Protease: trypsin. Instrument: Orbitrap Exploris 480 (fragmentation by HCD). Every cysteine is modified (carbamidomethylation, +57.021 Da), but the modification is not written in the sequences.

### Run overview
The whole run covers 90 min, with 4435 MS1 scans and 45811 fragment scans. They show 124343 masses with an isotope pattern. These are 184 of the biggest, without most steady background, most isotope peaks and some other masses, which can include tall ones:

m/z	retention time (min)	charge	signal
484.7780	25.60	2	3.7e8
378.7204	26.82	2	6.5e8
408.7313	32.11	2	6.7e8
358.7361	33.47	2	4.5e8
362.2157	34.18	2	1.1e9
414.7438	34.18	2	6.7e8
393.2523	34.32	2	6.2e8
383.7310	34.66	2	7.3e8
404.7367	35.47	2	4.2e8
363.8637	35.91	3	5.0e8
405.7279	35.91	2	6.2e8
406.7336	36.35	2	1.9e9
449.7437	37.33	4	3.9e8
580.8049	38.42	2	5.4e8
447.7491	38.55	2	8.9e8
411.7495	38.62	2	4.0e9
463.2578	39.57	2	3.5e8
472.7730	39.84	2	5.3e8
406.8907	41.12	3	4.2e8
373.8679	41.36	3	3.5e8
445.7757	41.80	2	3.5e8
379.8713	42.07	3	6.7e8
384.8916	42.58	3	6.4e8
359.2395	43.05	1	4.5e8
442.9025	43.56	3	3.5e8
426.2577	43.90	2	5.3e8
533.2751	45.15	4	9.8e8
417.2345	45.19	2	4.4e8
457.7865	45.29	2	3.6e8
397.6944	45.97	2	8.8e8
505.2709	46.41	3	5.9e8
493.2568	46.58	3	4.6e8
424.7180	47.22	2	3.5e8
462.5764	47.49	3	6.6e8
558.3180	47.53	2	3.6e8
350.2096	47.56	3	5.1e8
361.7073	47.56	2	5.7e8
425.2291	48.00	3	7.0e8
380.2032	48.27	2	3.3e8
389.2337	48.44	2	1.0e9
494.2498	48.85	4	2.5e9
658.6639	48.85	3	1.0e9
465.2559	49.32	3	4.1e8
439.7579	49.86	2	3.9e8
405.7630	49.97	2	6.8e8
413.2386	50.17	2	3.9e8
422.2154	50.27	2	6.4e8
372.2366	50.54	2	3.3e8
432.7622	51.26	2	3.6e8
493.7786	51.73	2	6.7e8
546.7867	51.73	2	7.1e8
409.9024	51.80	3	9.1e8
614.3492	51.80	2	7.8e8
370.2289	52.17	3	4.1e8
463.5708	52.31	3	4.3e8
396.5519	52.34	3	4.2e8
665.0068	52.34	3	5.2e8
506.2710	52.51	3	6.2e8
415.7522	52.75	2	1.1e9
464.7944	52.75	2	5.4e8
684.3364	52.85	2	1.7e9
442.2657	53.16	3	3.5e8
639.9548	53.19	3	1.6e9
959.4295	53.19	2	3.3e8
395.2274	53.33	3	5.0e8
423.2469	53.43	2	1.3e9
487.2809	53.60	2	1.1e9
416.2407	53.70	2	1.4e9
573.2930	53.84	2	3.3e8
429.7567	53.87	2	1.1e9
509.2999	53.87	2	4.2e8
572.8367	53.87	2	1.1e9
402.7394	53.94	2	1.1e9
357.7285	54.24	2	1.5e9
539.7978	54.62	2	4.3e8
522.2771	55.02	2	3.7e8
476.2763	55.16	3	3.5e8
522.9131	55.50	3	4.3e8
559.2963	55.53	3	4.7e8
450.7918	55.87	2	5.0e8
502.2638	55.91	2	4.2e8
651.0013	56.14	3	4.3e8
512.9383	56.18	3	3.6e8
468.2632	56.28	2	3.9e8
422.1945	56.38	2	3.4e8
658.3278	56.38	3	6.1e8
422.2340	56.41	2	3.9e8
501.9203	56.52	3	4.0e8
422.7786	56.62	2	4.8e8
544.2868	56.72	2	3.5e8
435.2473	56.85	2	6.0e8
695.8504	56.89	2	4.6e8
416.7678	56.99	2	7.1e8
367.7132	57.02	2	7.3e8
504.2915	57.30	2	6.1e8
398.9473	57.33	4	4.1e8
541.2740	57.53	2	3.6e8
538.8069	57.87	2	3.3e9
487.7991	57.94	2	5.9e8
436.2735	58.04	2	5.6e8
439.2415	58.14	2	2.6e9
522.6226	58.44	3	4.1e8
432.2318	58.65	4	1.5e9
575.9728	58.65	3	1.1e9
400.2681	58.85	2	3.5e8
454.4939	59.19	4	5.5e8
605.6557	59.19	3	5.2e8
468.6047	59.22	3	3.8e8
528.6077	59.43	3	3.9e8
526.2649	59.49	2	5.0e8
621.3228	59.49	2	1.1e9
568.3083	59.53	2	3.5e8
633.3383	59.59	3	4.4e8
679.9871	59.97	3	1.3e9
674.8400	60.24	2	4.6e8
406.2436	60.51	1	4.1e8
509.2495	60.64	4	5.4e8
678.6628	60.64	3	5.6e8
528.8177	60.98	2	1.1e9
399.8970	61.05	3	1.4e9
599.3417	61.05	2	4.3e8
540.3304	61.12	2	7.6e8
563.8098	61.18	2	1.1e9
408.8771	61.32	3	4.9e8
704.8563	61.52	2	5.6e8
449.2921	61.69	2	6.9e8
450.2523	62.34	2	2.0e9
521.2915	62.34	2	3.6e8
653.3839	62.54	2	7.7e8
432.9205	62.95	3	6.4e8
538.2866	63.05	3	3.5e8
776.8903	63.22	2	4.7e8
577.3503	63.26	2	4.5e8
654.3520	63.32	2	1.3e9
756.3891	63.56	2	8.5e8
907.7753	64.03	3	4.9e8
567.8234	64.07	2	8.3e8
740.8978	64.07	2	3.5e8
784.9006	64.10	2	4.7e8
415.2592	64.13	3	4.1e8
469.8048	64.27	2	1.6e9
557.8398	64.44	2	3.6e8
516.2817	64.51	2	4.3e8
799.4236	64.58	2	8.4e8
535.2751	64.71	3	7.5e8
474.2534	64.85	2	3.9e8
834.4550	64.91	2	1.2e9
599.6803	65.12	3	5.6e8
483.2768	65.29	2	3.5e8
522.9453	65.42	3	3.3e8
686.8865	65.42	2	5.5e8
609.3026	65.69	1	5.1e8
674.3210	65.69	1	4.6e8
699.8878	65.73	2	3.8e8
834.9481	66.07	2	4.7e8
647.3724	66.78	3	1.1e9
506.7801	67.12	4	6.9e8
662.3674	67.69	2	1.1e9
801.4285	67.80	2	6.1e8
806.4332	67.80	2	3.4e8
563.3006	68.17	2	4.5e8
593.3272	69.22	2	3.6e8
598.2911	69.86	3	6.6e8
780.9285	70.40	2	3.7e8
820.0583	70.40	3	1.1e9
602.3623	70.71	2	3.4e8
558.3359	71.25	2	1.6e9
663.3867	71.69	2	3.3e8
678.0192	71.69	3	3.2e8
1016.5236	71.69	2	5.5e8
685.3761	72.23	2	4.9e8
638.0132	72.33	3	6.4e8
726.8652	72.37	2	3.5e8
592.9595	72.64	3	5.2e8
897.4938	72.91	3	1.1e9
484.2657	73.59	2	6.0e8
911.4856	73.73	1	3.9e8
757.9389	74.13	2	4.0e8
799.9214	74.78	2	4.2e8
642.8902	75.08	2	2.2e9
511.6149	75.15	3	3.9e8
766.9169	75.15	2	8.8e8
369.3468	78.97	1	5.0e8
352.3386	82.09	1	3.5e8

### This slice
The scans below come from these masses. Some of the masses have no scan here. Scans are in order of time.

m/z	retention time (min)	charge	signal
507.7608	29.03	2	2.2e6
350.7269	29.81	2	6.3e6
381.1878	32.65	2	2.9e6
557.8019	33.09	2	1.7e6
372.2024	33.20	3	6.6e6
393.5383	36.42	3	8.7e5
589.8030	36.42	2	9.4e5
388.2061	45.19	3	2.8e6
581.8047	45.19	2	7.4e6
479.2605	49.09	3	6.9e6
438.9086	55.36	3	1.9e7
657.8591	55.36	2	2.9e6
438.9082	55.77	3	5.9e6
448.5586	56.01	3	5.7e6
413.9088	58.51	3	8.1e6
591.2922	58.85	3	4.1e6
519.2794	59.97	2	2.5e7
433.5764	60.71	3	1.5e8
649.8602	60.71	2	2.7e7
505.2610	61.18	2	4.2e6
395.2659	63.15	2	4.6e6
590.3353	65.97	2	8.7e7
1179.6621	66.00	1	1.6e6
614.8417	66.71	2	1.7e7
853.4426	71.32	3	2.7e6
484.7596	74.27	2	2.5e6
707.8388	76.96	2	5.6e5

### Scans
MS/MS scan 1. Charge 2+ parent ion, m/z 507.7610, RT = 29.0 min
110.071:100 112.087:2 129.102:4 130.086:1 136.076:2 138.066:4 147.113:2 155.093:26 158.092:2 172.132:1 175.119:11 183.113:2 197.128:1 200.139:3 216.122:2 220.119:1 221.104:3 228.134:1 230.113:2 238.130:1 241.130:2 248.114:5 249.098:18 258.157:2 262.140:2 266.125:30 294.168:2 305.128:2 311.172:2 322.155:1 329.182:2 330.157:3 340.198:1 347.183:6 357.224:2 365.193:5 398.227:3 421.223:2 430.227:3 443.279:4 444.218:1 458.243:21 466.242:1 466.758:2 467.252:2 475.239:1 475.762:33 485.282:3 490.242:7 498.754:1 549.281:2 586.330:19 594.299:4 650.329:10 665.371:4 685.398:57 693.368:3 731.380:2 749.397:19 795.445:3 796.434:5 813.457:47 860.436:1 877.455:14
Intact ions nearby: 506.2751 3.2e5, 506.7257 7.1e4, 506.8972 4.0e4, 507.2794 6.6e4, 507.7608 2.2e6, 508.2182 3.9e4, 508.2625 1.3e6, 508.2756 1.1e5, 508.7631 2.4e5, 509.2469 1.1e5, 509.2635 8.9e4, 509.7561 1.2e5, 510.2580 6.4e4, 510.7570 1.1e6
Peptide call: HQVTQVM(ox)R (0.99)
Peaks accounted for:
* 110.071 = H immonium
* 112.087 = R-NH3 immonium
* 158.092 = y1-NH3+
* 175.119 = y1+
* 200.139 = internal-QV-CO
* 228.134 = internal-QV
* 230.113 = internal-TQ
* 238.130 = a2+
* 248.114 = b2-H2O+
* 249.098 = b2-NH3+
* 258.157 = y2-CH4SO+
* 266.125 = b2+
* 305.128 = y2-NH3+
* 311.172 = internal-QVT-H2O
* 322.155 = y2+
* 329.182 = internal-QVT
* 357.224 = y3-CH4SO+
* 365.193 = b3+
* 421.223 = y3+
* 430.227 = y7-H2O++
* 466.242 = b4+
* 475.762 = precursor-CH4SO++
* 485.282 = y4-CH4SO+
* 498.754 = precursor-H2O++
* 549.281 = y4+
* 586.330 = y5-CH4SO+
* 594.299 = b5+
* 650.329 = y5+
* 665.371 = a6+
* 685.398 = y6-CH4SO+
* 693.368 = b6+
* 731.380 = y6-H2O+
* 749.397 = y6+
* 813.457 = y7-CH4SO+
* 860.436 = y7-NH3+
* 877.455 = y7+

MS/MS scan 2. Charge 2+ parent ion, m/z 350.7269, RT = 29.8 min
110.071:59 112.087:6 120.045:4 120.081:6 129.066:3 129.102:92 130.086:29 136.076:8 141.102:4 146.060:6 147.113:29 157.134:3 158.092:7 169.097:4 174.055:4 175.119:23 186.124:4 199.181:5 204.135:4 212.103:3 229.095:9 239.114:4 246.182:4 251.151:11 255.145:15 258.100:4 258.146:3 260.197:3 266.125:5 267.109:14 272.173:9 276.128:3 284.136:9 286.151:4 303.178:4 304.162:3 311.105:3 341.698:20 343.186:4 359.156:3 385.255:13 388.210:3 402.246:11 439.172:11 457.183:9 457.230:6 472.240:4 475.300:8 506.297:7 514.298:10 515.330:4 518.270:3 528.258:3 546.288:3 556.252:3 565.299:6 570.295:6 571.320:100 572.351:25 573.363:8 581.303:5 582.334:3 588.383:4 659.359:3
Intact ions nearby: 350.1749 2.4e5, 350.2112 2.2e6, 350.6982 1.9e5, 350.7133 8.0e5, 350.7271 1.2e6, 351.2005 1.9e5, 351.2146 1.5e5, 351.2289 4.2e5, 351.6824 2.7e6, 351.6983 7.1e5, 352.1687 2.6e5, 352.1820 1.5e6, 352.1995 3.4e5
Peptide call: KGIVGAR (0.85)
Peaks accounted for:
* 112.087 = R-NH3 immonium
* 158.092 = y1-NH3+
* 169.097 = b2-NH3+
* 175.119 = y1+
* 186.124 = b2+
* 286.151 = y3-NH3+
* 303.178 = y3+
* 402.246 = y4+
* 515.330 = y5+
* 572.351 = y6+

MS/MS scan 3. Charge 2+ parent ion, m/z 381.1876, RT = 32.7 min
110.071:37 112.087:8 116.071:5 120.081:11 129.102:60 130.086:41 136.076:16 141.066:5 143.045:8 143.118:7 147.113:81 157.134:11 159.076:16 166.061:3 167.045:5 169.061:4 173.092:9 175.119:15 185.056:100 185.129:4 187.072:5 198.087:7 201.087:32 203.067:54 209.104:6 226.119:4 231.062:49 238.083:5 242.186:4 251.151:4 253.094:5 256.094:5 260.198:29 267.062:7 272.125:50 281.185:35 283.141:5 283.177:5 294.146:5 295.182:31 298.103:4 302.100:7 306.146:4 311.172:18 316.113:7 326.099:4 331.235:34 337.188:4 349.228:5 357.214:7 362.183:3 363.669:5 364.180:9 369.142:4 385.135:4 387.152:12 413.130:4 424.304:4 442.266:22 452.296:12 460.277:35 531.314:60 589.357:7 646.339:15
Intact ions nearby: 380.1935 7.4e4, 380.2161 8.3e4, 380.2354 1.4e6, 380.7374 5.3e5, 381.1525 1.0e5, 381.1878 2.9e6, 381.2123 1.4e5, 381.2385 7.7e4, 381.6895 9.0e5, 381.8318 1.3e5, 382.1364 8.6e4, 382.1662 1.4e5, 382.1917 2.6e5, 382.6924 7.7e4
Peptide call: DDAEAIK (0.99)
Peaks accounted for:
* 129.102 = y1-H2O+
* 130.086 = y1-NH3+
* 147.113 = y1+
* 203.067 = a2+
* 231.062 = b2+
* 242.186 = y2-H2O+
* 260.198 = y2+
* 272.125 = internal-AEA
* 298.103 = internal-DAE-H2O
* 302.100 = b3+
* 316.113 = internal-DAE
* 331.235 = y3+
* 387.152 = internal-DAEA
* 413.130 = b4-H2O+
* 442.266 = y4-H2O+
* 460.277 = y4+
* 531.314 = y5+
* 646.339 = y6+

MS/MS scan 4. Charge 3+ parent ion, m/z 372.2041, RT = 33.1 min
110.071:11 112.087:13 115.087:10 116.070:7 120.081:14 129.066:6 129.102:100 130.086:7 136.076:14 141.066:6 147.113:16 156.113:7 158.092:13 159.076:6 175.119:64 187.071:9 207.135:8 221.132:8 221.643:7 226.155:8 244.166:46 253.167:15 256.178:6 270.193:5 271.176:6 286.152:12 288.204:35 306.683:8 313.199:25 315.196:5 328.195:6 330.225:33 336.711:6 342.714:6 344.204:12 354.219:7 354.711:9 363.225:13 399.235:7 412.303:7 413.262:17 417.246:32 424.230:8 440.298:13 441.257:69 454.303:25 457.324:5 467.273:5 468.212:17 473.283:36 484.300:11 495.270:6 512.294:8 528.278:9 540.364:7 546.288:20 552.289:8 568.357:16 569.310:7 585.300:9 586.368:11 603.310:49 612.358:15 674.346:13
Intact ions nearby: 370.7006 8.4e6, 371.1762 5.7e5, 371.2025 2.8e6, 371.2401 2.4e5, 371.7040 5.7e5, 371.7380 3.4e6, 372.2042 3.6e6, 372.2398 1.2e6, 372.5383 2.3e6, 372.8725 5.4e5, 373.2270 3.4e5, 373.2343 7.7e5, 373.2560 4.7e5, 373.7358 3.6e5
Peptide call: RVGQAGEEIR (0.99)
Peaks accounted for:
* 112.087 = R-NH3 immonium
* 120.081 = b2-NH3++
* 129.066 = internal-AG
* 158.092 = y1-NH3+
* 159.076 = internal-GE-CO
* 175.119 = y1+
* 187.071 = internal-GE
* 221.132 = b4++
* 256.178 = b2+
* 270.193 = y2-H2O+
* 271.176 = y2-NH3+
* 288.204 = y2+
* 313.199 = b3+
* 399.235 = y3-H2O+
* 413.262 = a4+
* 417.246 = y3+
* 424.230 = b4-NH3+
* 441.257 = b4+
* 484.300 = a5+
* 495.270 = b5-NH3+
* 512.294 = b5+
* 528.278 = y4-H2O+
* 546.288 = y4+
* 552.289 = b6-NH3+
* 569.310 = b6+
* 585.300 = y5-H2O+
* 603.310 = y5+
* 674.346 = y6+

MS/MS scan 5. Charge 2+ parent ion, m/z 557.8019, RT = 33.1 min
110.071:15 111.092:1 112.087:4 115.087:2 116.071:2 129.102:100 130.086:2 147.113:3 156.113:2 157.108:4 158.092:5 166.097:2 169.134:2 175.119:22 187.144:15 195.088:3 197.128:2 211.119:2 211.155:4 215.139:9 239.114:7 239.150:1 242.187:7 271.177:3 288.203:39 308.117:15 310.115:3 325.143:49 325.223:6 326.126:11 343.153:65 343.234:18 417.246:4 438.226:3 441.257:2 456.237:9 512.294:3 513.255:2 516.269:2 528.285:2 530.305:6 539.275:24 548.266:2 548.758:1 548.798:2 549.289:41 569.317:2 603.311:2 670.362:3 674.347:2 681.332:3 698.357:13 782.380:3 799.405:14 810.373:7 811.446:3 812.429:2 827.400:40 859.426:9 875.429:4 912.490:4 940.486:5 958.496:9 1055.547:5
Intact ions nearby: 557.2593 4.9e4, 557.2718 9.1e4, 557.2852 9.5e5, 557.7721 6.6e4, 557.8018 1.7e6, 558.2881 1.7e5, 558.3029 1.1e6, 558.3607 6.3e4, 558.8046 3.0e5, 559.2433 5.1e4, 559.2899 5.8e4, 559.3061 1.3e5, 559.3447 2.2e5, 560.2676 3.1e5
Same neutral mass as scan 4, in a different charge state and at about the same time. The peaks in common include that scan's b4+, b5+, b6+, y1+, y2+, y3+, y5+ and y6+.
Peptide call: RVGQAGEEIR (0.99)
Peaks accounted for:
* 112.087 = R-NH3 immonium
* 157.108 = y1-H2O+
* 158.092 = y1-NH3+
* 175.119 = y1+
* 239.150 = b2-NH3+
* 271.177 = y2-NH3+
* 288.203 = y2+
* 417.246 = y3+
* 441.257 = b4+
* 512.294 = b5+
* 548.798 = precursor-H2O++
* 549.289 = precursor-NH3++
* 569.317 = b6+
* 603.311 = y5+
* 670.362 = a7+
* 674.347 = y6+
* 681.332 = b7-NH3+
* 698.357 = b7+
* 799.405 = a8+
* 810.373 = b8-NH3+
* 827.400 = b8+
* 859.426 = y8+
* 912.490 = a9+
* 940.486 = b9+
* 958.496 = y9+

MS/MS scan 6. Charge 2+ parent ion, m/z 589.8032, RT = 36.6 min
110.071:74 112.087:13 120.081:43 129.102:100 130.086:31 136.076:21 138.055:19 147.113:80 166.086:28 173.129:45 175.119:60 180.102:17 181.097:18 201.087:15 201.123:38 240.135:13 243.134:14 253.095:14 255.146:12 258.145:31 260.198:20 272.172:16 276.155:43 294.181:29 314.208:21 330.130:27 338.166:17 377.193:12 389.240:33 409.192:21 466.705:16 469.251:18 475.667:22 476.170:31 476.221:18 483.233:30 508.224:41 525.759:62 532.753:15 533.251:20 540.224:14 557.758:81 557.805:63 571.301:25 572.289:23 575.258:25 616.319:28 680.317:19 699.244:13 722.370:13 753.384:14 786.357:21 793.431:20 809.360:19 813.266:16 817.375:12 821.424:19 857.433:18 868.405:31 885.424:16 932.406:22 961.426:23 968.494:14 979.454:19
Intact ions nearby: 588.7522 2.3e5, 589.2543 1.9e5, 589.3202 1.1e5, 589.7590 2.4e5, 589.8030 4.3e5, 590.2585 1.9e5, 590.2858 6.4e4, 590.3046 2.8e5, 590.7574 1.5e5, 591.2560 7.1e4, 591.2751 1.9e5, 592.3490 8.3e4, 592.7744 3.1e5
Peptide call: RPEM(ox)QQVFK (0.90)
Peaks accounted for:
* 112.087 = R-NH3 immonium
* 120.081 = F immonium
* 129.102 = y1-H2O+
* 130.086 = y1-NH3+
* 147.113 = y1+
* 294.181 = y2+
* 557.805 = precursor-CH4SO++
* 786.357 = b6+
* 821.424 = b7-CH4SO+
* 857.433 = a7+
* 868.405 = b7-NH3+
* 885.424 = b7+
* 968.494 = b8-CH4SO+
Probably co-isolated: VM(ox)DHFM(ox)NPR/2 at m/z 589.76, with y1+ 175.119, y2+ 272.172, y4+ 533.251, y5+ 680.317, y6+ 817.375, y7+ 932.406

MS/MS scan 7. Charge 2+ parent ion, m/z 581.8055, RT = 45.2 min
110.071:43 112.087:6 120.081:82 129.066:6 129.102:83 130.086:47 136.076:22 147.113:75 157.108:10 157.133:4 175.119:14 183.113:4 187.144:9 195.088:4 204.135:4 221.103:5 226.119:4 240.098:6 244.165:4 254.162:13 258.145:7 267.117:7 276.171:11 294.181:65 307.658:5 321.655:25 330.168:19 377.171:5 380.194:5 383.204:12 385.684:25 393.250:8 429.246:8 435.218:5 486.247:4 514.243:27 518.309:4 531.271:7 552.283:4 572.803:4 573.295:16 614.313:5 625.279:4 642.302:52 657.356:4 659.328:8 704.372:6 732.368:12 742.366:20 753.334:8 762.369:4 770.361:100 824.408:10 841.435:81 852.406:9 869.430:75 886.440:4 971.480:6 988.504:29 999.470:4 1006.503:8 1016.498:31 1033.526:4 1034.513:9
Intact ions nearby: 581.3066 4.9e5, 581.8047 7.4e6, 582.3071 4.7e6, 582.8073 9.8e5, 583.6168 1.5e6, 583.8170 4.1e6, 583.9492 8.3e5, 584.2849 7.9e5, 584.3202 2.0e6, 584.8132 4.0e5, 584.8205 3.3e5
Compared with scan 6, this peptide measures about 16.00 Da lighter. The peaks in common include that scan's y1+ and y2+. Moved by the same mass: scan 6's b6+ to 770.361, b7+ to 869.430.
Peptide call: RPEMQQVFK (0.99)
Peaks accounted for:
* 112.087 = R-NH3 immonium
* 120.081 = F immonium
* 129.102 = y1-H2O+
* 130.086 = y1-NH3+
* 147.113 = y1+
* 254.162 = b2+
* 276.171 = y2-H2O+
* 294.181 = y2+
* 321.655 = b5++
* 377.171 = b6-NH3++
* 383.204 = b3+
* 385.684 = b6++
* 393.250 = y3+
* 435.218 = b7++
* 486.247 = a4+
* 514.243 = b4+
* 572.803 = precursor-H2O++
* 573.295 = precursor-NH3++
* 625.279 = b5-NH3+
* 642.302 = b5+
* 742.366 = a6+
* 753.334 = b6-NH3+
* 770.361 = b6+
* 841.435 = a7+
* 852.406 = b7-NH3+
* 869.430 = b7+
* 988.504 = a8+
* 999.470 = b8-NH3+
* 1006.503 = y8+
* 1016.498 = b8+

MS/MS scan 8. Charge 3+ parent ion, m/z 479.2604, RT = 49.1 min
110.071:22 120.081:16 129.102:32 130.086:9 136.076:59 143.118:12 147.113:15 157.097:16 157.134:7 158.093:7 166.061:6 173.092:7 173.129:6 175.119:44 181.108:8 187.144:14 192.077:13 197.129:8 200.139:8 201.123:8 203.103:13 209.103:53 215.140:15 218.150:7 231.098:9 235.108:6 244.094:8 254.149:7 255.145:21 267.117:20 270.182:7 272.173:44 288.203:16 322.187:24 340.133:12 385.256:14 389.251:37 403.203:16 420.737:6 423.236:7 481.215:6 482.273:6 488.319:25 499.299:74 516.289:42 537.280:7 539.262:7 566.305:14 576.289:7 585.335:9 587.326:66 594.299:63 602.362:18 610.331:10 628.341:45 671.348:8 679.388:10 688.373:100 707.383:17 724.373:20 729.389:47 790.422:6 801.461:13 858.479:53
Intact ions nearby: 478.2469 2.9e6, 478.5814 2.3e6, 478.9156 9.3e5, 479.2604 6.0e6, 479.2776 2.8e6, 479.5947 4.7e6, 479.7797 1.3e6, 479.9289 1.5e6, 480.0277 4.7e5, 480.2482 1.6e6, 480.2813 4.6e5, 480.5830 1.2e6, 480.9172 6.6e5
Peptide call: AHITGGGLTENIPR (0.99)
Peaks accounted for:
* 110.071 = H immonium
* 158.093 = y1-NH3+
* 175.119 = y1+
* 181.108 = a2+
* 209.103 = b2+
* 255.145 = y2-NH3+
* 272.173 = y2+
* 322.187 = b3+
* 385.256 = y3+
* 423.236 = b4+
* 482.273 = y4-NH3+
* 499.299 = y4+
* 537.280 = b6+
* 566.305 = a7+
* 576.289 = b7-H2O+
* 594.299 = b7+
* 610.331 = y5-H2O+
* 628.341 = y5+
* 679.388 = a8+
* 707.383 = b8+
* 729.389 = y6+
* 790.422 = b9-H2O+

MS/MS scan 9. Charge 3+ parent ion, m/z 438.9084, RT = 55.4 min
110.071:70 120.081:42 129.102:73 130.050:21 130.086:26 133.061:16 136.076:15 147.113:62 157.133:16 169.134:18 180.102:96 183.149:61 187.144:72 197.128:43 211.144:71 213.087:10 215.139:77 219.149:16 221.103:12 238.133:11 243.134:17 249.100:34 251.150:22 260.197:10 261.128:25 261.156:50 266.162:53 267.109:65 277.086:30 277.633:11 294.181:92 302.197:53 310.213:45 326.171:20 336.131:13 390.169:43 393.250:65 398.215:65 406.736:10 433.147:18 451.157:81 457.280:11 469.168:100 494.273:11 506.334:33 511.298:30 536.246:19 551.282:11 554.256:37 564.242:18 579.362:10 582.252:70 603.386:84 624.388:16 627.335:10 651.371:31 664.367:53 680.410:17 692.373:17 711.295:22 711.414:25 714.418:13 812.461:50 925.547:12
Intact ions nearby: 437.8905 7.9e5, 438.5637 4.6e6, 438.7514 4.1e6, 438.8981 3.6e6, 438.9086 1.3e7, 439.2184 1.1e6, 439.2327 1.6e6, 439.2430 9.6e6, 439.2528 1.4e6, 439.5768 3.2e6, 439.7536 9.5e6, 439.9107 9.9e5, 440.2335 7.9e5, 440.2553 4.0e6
Peptide call: LM(ox)EITSLLHKN (0.99)
Peaks accounted for:
* 110.071 = H immonium
* 133.061 = y1+
* 197.128 = b2-CH4SO+
* 261.128 = b2+
* 261.156 = y2+
* 326.171 = b3-CH4SO+
* 390.169 = b3+
* 398.215 = y3+
* 406.736 = y7++
* 494.273 = y4-NH3+
* 511.298 = y4+
* 624.388 = y5+
* 627.335 = b6-CH4SO+
* 711.414 = y6+
* 812.461 = y7+
* 925.547 = y8+

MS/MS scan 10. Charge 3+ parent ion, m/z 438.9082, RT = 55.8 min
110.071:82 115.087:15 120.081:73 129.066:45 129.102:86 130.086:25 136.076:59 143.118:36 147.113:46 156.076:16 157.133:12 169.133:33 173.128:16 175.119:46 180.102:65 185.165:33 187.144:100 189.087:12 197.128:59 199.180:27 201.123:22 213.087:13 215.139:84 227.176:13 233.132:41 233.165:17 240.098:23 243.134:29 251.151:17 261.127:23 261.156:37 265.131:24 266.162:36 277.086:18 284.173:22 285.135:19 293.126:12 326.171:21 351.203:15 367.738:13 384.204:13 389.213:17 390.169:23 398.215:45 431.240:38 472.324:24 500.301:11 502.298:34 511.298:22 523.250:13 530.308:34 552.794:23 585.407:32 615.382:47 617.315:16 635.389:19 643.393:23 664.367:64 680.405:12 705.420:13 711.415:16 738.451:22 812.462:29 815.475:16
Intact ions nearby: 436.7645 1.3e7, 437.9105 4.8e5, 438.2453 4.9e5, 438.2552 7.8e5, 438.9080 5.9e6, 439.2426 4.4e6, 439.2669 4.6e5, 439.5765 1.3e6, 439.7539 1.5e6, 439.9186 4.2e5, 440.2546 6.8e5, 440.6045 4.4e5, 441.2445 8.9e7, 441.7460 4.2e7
The same precursor as scan 9 and at about the same time. Recurring here: that scan's b2+, b3+, y2+, y3+, y4+, y6+ and y7+.
Peptide call: LM(ox)EITSLLHKN (0.99)
Peaks accounted for:
* 110.071 = H immonium
* 197.128 = b2-CH4SO+
* 233.132 = a2+
* 261.127 = b2+
* 261.156 = y2+
* 326.171 = b3-CH4SO+
* 390.169 = b3+
* 398.215 = y3+
* 511.298 = y4+
* 711.415 = y6+
* 812.462 = y7+

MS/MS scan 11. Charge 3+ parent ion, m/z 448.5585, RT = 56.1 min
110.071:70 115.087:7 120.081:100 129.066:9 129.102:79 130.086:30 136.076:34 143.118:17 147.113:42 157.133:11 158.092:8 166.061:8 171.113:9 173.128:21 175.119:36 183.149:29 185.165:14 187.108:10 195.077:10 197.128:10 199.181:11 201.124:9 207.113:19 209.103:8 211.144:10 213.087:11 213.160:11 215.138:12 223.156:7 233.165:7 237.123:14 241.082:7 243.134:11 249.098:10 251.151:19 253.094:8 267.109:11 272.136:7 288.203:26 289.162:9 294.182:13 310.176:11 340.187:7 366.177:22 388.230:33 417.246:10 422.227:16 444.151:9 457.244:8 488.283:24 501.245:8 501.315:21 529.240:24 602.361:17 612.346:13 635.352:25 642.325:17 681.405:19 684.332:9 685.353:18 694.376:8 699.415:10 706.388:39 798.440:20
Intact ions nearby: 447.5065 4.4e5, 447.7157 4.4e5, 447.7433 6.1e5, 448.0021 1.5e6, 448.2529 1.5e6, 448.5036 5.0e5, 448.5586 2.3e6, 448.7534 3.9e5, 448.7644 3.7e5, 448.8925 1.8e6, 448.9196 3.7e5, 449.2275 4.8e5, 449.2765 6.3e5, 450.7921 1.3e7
Peptide call: EELEHAFAELR (0.99)
Peaks accounted for:
* 110.071 = H immonium
* 120.081 = F immonium
* 158.092 = y1-NH3+
* 175.119 = y1+
* 241.082 = b2-H2O+
* 288.203 = y2+
* 417.246 = y3+
* 422.227 = y7++
* 488.283 = y4+
* 635.352 = y5+
* 706.388 = y6+

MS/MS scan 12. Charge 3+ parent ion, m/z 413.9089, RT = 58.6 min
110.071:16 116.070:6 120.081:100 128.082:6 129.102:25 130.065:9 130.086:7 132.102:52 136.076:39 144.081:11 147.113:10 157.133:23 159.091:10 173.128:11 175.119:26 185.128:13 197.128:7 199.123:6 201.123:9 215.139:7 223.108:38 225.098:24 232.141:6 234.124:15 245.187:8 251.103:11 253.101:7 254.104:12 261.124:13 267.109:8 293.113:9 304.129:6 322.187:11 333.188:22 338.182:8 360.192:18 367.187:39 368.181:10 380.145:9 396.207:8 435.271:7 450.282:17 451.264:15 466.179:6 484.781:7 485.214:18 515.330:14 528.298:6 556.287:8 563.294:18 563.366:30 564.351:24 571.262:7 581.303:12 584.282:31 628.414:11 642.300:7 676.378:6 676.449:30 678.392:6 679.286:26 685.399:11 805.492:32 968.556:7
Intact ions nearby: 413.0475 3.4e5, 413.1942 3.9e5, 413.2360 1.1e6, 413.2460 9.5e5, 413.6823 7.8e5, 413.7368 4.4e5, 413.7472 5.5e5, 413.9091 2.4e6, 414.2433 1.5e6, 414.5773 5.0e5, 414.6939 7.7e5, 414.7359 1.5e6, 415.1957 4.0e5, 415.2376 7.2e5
Peptide call: LASYEILFRK (0.99)
Peaks accounted for:
* 120.081 = F immonium
* 129.102 = y1-H2O+
* 130.086 = y1-NH3+
* 136.076 = Y immonium
* 147.113 = y1+
* 157.133 = a2+
* 185.128 = b2+
* 380.145 = internal-SYE
* 450.282 = y3+
* 484.781 = y7++
* 528.298 = y8++
* 563.366 = y4+
* 676.449 = y5+
* 805.492 = y6+
* 968.556 = y7+

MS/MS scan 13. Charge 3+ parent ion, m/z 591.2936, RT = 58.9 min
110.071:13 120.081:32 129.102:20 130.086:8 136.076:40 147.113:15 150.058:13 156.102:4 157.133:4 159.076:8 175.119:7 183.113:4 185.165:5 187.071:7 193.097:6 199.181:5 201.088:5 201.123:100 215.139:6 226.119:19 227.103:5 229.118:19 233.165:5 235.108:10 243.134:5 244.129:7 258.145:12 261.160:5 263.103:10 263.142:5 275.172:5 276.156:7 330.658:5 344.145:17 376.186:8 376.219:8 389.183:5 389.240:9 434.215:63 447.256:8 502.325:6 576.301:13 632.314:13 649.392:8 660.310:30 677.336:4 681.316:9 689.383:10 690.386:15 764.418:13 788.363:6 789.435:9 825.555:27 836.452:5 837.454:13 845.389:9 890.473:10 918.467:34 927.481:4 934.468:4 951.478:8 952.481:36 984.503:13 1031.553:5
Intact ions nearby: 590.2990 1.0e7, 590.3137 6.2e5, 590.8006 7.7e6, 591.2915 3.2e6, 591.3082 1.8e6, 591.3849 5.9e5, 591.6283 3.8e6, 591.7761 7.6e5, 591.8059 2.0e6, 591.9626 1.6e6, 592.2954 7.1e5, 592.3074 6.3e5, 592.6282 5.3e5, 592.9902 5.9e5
Peptide call: RGYGPEQGYDFLIEK (0.99)
Peaks accounted for:
* 120.081 = F immonium
* 129.102 = y1-H2O+
* 130.086 = y1-NH3+
* 136.076 = Y immonium
* 147.113 = y1+
* 258.145 = y2-H2O+
* 276.156 = y2+
* 330.658 = b6++
* 376.186 = internal-DFL
* 389.240 = y3+
* 434.215 = b4+
* 502.325 = y4+
* 632.314 = a6+
* 649.392 = y5+
* 660.310 = b6+
* 764.418 = y6+
* 788.363 = b7+
* 845.389 = b8+
* 927.481 = y7+
* 984.503 = y8+

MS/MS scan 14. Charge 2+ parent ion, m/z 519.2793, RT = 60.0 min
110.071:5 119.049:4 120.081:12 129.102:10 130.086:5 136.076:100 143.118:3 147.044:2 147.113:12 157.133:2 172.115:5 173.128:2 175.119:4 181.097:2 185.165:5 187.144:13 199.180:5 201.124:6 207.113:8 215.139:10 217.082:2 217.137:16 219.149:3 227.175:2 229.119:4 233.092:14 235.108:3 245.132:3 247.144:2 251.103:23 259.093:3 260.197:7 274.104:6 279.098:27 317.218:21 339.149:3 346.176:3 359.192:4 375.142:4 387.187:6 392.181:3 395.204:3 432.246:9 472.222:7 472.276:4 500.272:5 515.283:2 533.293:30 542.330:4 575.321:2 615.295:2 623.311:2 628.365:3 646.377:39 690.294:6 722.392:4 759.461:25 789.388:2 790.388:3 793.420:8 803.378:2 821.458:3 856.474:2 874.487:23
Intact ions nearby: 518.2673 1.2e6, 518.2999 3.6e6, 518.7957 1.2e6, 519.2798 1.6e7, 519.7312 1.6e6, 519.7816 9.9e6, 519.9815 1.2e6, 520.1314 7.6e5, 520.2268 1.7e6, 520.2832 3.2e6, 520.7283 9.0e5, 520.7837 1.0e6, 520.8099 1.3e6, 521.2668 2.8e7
Peptide call: YDILTDGLK (0.99)
Peaks accounted for:
* 129.102 = y1-H2O+
* 130.086 = y1-NH3+
* 136.076 = Y immonium
* 147.113 = y1+
* 187.144 = internal-LT-CO
* 199.180 = internal-IL-CO
* 201.124 = internal-DI-CO
* 215.139 = internal-LT
* 217.082 = internal-TD
* 227.175 = internal-IL
* 229.119 = internal-DI
* 251.103 = a2+
* 260.197 = y2+
* 274.104 = internal-TDG
* 279.098 = b2+
* 317.218 = y3+
* 387.187 = internal-LTDG
* 392.181 = b3+
* 432.246 = y4+
* 515.283 = y5-H2O+
* 533.293 = y5+
* 628.365 = y6-H2O+
* 646.377 = y6+
* 759.461 = y7+
* 856.474 = y8-H2O+
* 874.487 = y8+

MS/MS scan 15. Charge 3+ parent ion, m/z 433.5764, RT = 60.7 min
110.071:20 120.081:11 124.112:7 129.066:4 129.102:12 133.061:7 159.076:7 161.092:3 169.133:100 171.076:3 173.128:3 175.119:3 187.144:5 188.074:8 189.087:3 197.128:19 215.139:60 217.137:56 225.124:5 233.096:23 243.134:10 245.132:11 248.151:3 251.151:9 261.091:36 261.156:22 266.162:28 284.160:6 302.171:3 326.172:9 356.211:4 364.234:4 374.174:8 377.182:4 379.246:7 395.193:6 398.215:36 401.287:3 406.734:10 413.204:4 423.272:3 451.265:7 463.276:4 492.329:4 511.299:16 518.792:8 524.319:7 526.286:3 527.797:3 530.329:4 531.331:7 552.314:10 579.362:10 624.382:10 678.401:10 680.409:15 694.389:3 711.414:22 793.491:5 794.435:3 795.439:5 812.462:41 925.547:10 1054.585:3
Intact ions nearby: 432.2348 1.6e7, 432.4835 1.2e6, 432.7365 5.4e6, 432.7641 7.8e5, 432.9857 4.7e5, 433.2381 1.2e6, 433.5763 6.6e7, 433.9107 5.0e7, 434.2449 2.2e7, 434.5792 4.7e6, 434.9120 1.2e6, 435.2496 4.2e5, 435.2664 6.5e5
Against scan 10, this peptide measures about 16.00 Da lighter. Recurring here: that scan's y2+, y3+, y4+, y6+ and y7+. Moved by the same mass: that scan's b2+ to 245.132, b3+ to 374.174.
Peptide call: LMEITSLLHKN (0.99)
Peaks accounted for:
* 110.071 = H immonium
* 133.061 = y1+
* 217.137 = a2+
* 245.132 = b2+
* 261.156 = y2+
* 284.160 = internal-ITS-H2O
* 302.171 = internal-ITS
* 356.211 = y6++
* 364.234 = internal-LLH
* 374.174 = b3+
* 379.246 = internal-LHK
* 398.215 = y3+
* 406.734 = y7++
* 451.265 = internal-SLLH
* 463.276 = y8++
* 492.329 = internal-LLHK
* 511.299 = y4+
* 518.792 = y9-H2O++
* 527.797 = y9++
* 624.382 = y5+
* 694.389 = y6-NH3+
* 711.414 = y6+
* 795.439 = y7-NH3+
* 812.462 = y7+
* 925.547 = y8+
* 1054.585 = y9+

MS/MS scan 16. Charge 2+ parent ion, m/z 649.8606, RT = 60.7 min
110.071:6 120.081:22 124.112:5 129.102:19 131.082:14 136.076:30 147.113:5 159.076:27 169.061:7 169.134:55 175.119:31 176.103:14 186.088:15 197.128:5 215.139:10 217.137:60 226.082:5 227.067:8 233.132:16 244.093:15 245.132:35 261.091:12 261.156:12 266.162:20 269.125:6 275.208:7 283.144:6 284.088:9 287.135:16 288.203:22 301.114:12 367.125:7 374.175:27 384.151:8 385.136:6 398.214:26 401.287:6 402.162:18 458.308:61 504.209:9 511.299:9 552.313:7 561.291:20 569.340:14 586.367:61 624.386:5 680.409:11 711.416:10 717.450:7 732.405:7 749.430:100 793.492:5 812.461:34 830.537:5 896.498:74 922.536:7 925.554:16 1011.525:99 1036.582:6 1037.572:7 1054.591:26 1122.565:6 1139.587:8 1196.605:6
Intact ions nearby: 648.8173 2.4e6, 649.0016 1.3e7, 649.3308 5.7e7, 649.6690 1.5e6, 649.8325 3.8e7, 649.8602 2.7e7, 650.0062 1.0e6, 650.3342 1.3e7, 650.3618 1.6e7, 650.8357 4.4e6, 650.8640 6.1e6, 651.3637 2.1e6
The same neutral mass as scan 15, in a different charge state and at about the same time. Shared peaks include scan 15's y2+, y3+, y4+, y5+, y6+, y7+, y8+ and y9+.
Peptide call: LMEITSLLHKN (0.99)
Peaks accounted for:
* 110.071 = H immonium
* 217.137 = a2+
* 245.132 = b2+
* 261.156 = y2+
* 374.175 = b3+
* 398.214 = y3+
* 511.299 = y4+
* 624.386 = y5+
* 711.416 = y6+
* 812.461 = y7+
* 925.554 = y8+
* 1036.582 = y9-H2O+
* 1037.572 = y9-NH3+
* 1054.591 = y9+
Probably co-isolated: TGQDFYQGLLR/2 at m/z 649.33, with b2+ 159.076, y1+ 175.119, b3+ 287.135, y2+ 288.203, y3+ 401.287, b4+ 402.162, y4+ 458.308, y5+ 586.367, y6+ 749.430, y7+ 896.498, y8+ 1011.525, y9+ 1139.587, y10+ 1196.605

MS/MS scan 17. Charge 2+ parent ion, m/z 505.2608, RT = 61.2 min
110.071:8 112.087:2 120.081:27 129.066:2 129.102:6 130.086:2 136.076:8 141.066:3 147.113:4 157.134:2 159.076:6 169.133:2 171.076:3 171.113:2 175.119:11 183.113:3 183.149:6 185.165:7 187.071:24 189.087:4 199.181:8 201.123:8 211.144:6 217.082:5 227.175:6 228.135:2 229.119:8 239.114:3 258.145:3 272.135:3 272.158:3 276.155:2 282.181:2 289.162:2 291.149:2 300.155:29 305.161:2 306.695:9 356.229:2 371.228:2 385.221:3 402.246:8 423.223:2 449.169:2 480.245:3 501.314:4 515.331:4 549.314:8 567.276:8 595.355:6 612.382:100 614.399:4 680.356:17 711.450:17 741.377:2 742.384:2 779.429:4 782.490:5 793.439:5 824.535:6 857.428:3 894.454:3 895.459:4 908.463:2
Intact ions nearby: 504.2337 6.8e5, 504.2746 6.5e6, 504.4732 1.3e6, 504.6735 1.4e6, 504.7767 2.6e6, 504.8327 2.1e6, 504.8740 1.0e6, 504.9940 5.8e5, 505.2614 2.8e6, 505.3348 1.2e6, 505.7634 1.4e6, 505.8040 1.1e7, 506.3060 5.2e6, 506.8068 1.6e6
Peptide call: TDIMFNLR (0.95)
Peaks accounted for:
* 112.087 = R-NH3 immonium
* 120.081 = F immonium
* 175.119 = y1+
* 189.087 = a2+
* 217.082 = b2+
* 385.221 = y3-NH3+
* 402.246 = y3+
* 549.314 = y4+
* 680.356 = y5+
* 793.439 = y6+
* 908.463 = y7+
Probably co-isolated: LDVLSGFEK/2 at m/z 504.27, with y1+ 147.113, b2+ 229.119, y2+ 276.155, y3+ 423.223, y4+ 480.245, y5+ 567.276, y7+ 779.429, y8+ 894.454

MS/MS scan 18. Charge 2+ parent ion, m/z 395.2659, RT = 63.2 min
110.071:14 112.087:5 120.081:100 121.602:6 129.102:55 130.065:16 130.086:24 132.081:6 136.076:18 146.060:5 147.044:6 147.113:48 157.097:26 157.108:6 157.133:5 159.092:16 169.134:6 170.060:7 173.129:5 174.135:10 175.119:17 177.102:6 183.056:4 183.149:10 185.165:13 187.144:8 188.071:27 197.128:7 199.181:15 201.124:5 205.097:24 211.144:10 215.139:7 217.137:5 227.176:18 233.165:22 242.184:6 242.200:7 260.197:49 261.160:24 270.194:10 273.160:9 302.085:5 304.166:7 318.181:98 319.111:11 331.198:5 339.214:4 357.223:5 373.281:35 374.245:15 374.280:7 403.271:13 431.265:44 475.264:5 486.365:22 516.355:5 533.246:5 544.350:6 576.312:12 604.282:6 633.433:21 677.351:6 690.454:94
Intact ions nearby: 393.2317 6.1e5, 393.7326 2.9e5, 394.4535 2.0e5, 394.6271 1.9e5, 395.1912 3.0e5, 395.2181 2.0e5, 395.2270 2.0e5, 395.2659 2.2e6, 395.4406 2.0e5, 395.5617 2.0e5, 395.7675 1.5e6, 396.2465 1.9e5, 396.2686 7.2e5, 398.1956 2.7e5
Peptide call: VGFIILK (0.95)
Peaks accounted for:
* 120.081 = F immonium
* 129.102 = a2+
* 130.086 = y1-NH3+
* 147.113 = y1+
* 157.097 = b2+
* 177.102 = internal-GF-CO
* 199.181 = internal-II-CO
* 205.097 = internal-GF
* 227.176 = internal-II
* 233.165 = internal-FI-CO
* 242.184 = y2-H2O+
* 260.197 = y2+
* 261.160 = internal-FI
* 304.166 = b3+
* 318.181 = internal-GFI
* 373.281 = y3+
* 374.245 = internal-FII
* 431.265 = internal-GFII
* 486.365 = y4+
* 633.433 = y5+
* 690.454 = y6+

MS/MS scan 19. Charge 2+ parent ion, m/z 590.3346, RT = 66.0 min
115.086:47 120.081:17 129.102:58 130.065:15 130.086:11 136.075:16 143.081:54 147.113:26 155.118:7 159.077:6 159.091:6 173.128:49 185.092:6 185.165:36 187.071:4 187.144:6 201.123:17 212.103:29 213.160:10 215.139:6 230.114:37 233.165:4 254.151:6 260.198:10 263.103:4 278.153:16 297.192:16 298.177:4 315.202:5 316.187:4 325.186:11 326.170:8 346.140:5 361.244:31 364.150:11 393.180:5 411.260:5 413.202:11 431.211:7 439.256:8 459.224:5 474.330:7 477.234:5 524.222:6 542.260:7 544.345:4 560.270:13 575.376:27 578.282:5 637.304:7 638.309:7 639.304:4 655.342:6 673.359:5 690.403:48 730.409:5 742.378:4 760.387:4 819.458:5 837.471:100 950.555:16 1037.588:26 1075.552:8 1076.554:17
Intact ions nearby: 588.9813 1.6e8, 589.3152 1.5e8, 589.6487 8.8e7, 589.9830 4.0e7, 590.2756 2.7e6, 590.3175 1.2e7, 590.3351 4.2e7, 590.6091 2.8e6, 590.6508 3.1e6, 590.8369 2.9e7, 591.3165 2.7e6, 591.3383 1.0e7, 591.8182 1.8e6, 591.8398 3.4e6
Peptide call: AASLFDTITIK (0.99)
Peaks accounted for:
* 115.086 = a2+
* 120.081 = F immonium
* 129.102 = y1-H2O+
* 130.086 = y1-NH3+
* 143.081 = b2+
* 147.113 = y1+
* 159.077 = internal-AS
* 173.128 = internal-SL-CO
* 187.144 = internal-TI-CO
* 201.123 = internal-SL
* 212.103 = b3-H2O+
* 215.139 = internal-TI
* 230.114 = b3+
* 260.198 = y2+
* 263.103 = internal-FD
* 298.177 = internal-TIT-H2O
* 316.187 = internal-TIT
* 325.186 = b4-H2O+
* 346.140 = internal-FDT-H2O
* 361.244 = y3+
* 364.150 = internal-FDT
* 431.211 = internal-DTIT
* 474.330 = y4+
* 477.234 = internal-LFDT
* 575.376 = y5+
* 690.403 = y6+
* 819.458 = y7-H2O+
* 837.471 = y7+
* 950.555 = y8+
* 1037.588 = y9+
Probably co-isolated: VLEGYKPDLIIMDMK/3 at m/z 588.98, with b2+ 213.160, y2+ 278.153, y3+ 393.180, y4+ 524.222, y5+ 637.304, y9+ 1075.552

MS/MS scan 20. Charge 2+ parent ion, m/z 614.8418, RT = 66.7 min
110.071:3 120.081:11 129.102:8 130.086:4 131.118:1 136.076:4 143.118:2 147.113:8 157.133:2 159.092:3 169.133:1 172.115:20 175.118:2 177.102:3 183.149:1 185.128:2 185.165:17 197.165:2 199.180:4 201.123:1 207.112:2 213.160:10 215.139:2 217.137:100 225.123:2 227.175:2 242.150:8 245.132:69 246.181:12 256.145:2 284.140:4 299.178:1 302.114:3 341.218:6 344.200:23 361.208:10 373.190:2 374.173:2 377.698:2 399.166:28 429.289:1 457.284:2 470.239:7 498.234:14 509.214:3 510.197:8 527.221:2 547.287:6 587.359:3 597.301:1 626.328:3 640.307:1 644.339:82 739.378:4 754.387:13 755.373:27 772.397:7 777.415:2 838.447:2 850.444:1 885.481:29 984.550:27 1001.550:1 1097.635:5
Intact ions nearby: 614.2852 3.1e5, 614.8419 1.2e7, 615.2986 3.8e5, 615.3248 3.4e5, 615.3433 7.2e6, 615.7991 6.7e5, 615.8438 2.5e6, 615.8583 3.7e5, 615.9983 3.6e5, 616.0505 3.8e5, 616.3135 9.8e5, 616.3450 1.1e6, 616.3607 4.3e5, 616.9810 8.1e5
Peptide call: MLVIQPWDVK (0.99)
Peaks accounted for:
* 129.102 = y1-H2O+
* 130.086 = y1-NH3+
* 147.113 = y1+
* 159.092 = W immonium
* 185.165 = internal-LV-CO
* 213.160 = internal-LV
* 217.137 = a2+
* 242.150 = internal-IQ
* 245.132 = b2+
* 246.181 = y2+
* 256.145 = internal-PW-CO
* 284.140 = internal-PW
* 302.114 = internal-WD
* 341.218 = internal-VIQ
* 344.200 = b3+
* 361.208 = y3+
* 377.698 = y6-H2O++
* 399.166 = internal-PWD
* 429.289 = a4+
* 457.284 = b4+
* 498.234 = internal-PWDV
* 527.221 = internal-QPWD
* 547.287 = y4+
* 626.328 = y5-H2O+
* 644.339 = y5+
* 754.387 = y6-H2O+
* 755.373 = y6-NH3+
* 772.397 = y6+
* 885.481 = y7+
* 984.550 = y8+
* 1097.635 = y9+

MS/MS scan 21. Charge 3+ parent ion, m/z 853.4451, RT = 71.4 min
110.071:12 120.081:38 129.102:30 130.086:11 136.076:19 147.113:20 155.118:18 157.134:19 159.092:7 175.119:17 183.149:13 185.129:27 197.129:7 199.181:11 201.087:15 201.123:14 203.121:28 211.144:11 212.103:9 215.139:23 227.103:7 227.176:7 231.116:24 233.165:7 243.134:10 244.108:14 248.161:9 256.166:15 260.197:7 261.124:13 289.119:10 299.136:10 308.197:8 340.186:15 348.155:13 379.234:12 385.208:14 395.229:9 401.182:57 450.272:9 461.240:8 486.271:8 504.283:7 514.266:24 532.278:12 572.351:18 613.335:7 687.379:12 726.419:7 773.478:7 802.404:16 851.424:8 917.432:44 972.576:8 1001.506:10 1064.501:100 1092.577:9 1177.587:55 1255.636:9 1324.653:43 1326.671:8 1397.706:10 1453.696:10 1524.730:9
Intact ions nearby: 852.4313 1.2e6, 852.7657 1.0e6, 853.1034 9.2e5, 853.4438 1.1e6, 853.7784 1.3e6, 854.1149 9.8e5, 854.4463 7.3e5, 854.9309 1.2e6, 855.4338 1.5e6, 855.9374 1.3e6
Peptide call: VMVEGQDHEQLM(ox)GLAQSVVDIIK isolated at M+3 (0.55)
Peaks accounted for:
* 110.071 = H immonium
* 129.102 = y1-H2O+
* 130.086 = y1-NH3+
* 147.113 = y1+
* 203.121 = a2+
* 231.116 = b2+
* 260.197 = y2+
* 773.478 = y7+
* 972.576 = y9+

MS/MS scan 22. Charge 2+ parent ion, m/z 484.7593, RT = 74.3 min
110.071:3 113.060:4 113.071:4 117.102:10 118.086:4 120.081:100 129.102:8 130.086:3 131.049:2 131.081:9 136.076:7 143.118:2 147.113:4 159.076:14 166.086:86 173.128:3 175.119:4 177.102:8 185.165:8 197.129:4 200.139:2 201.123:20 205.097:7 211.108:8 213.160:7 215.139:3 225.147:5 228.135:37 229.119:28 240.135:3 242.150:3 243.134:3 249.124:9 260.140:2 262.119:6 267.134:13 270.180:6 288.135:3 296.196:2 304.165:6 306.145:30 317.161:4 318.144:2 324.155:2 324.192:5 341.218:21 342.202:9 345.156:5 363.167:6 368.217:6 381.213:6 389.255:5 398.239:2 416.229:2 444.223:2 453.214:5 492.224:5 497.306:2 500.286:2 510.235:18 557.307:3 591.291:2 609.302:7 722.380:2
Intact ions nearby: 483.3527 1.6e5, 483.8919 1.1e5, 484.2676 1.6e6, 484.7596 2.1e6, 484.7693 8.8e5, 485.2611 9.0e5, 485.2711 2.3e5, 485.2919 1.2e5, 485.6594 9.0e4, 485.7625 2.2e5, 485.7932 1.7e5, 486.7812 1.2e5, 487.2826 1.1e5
Peptide call: no confident match

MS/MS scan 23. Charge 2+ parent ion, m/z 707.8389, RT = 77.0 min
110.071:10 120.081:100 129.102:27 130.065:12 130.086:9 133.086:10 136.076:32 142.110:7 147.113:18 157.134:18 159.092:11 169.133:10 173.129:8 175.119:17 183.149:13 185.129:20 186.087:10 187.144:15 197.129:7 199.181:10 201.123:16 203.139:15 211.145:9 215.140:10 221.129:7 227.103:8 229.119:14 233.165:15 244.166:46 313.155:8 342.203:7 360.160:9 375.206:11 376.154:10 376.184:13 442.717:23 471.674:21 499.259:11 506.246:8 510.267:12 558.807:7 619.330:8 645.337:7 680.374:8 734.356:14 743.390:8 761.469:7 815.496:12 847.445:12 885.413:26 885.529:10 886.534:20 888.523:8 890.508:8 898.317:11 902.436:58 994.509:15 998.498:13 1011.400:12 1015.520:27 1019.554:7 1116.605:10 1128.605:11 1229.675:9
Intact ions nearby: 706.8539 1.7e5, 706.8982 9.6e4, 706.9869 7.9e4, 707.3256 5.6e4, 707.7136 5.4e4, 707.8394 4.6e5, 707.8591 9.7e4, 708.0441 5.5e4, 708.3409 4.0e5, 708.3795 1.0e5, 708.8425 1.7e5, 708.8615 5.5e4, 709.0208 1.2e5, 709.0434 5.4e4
Peptide call: none found
Some peaks fit a peptide that may have been co-isolated: QELRPYDIIFLDIMMPK/3 at m/z 708.04, with y1+ 147.113, y2+ 244.166, y3+ 375.206, y4+ 506.246, y5+ 619.330, y6+ 734.356, y7+ 847.445, b7+ 902.436, y8+ 994.509, b8+ 1015.520, b9+ 1128.605

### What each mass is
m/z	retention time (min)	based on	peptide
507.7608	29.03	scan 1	HQVTQVM(ox)R
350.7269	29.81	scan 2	KGIVGAR
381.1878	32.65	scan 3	DDAEAIK
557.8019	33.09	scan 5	RVGQAGEEIR
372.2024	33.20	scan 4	RVGQAGEEIR
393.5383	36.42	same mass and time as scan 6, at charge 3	RPEM(ox)QQVFK
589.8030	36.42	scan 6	RPEM(ox)QQVFK
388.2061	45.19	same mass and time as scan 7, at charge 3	RPEMQQVFK
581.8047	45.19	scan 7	RPEMQQVFK
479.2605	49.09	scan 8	AHITGGGLTENIPR
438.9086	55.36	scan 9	LM(ox)EITSLLHKN
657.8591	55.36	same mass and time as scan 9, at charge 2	LM(ox)EITSLLHKN
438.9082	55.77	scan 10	LM(ox)EITSLLHKN
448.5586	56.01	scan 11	EELEHAFAELR
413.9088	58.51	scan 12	LASYEILFRK
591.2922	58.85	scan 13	RGYGPEQGYDFLIEK
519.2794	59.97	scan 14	YDILTDGLK
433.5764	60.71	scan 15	LMEITSLLHKN
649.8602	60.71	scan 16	LMEITSLLHKN
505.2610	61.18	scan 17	TDIMFNLR
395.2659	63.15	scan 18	VGFIILK
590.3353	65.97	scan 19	AASLFDTITIK
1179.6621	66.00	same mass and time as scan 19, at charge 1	AASLFDTITIK
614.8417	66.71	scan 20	MLVIQPWDVK
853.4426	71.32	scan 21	VMVEGQDHEQLM(ox)GLAQSVVDIIK isolated at M+3 (uncertain)
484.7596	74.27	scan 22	unknown
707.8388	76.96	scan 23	unknown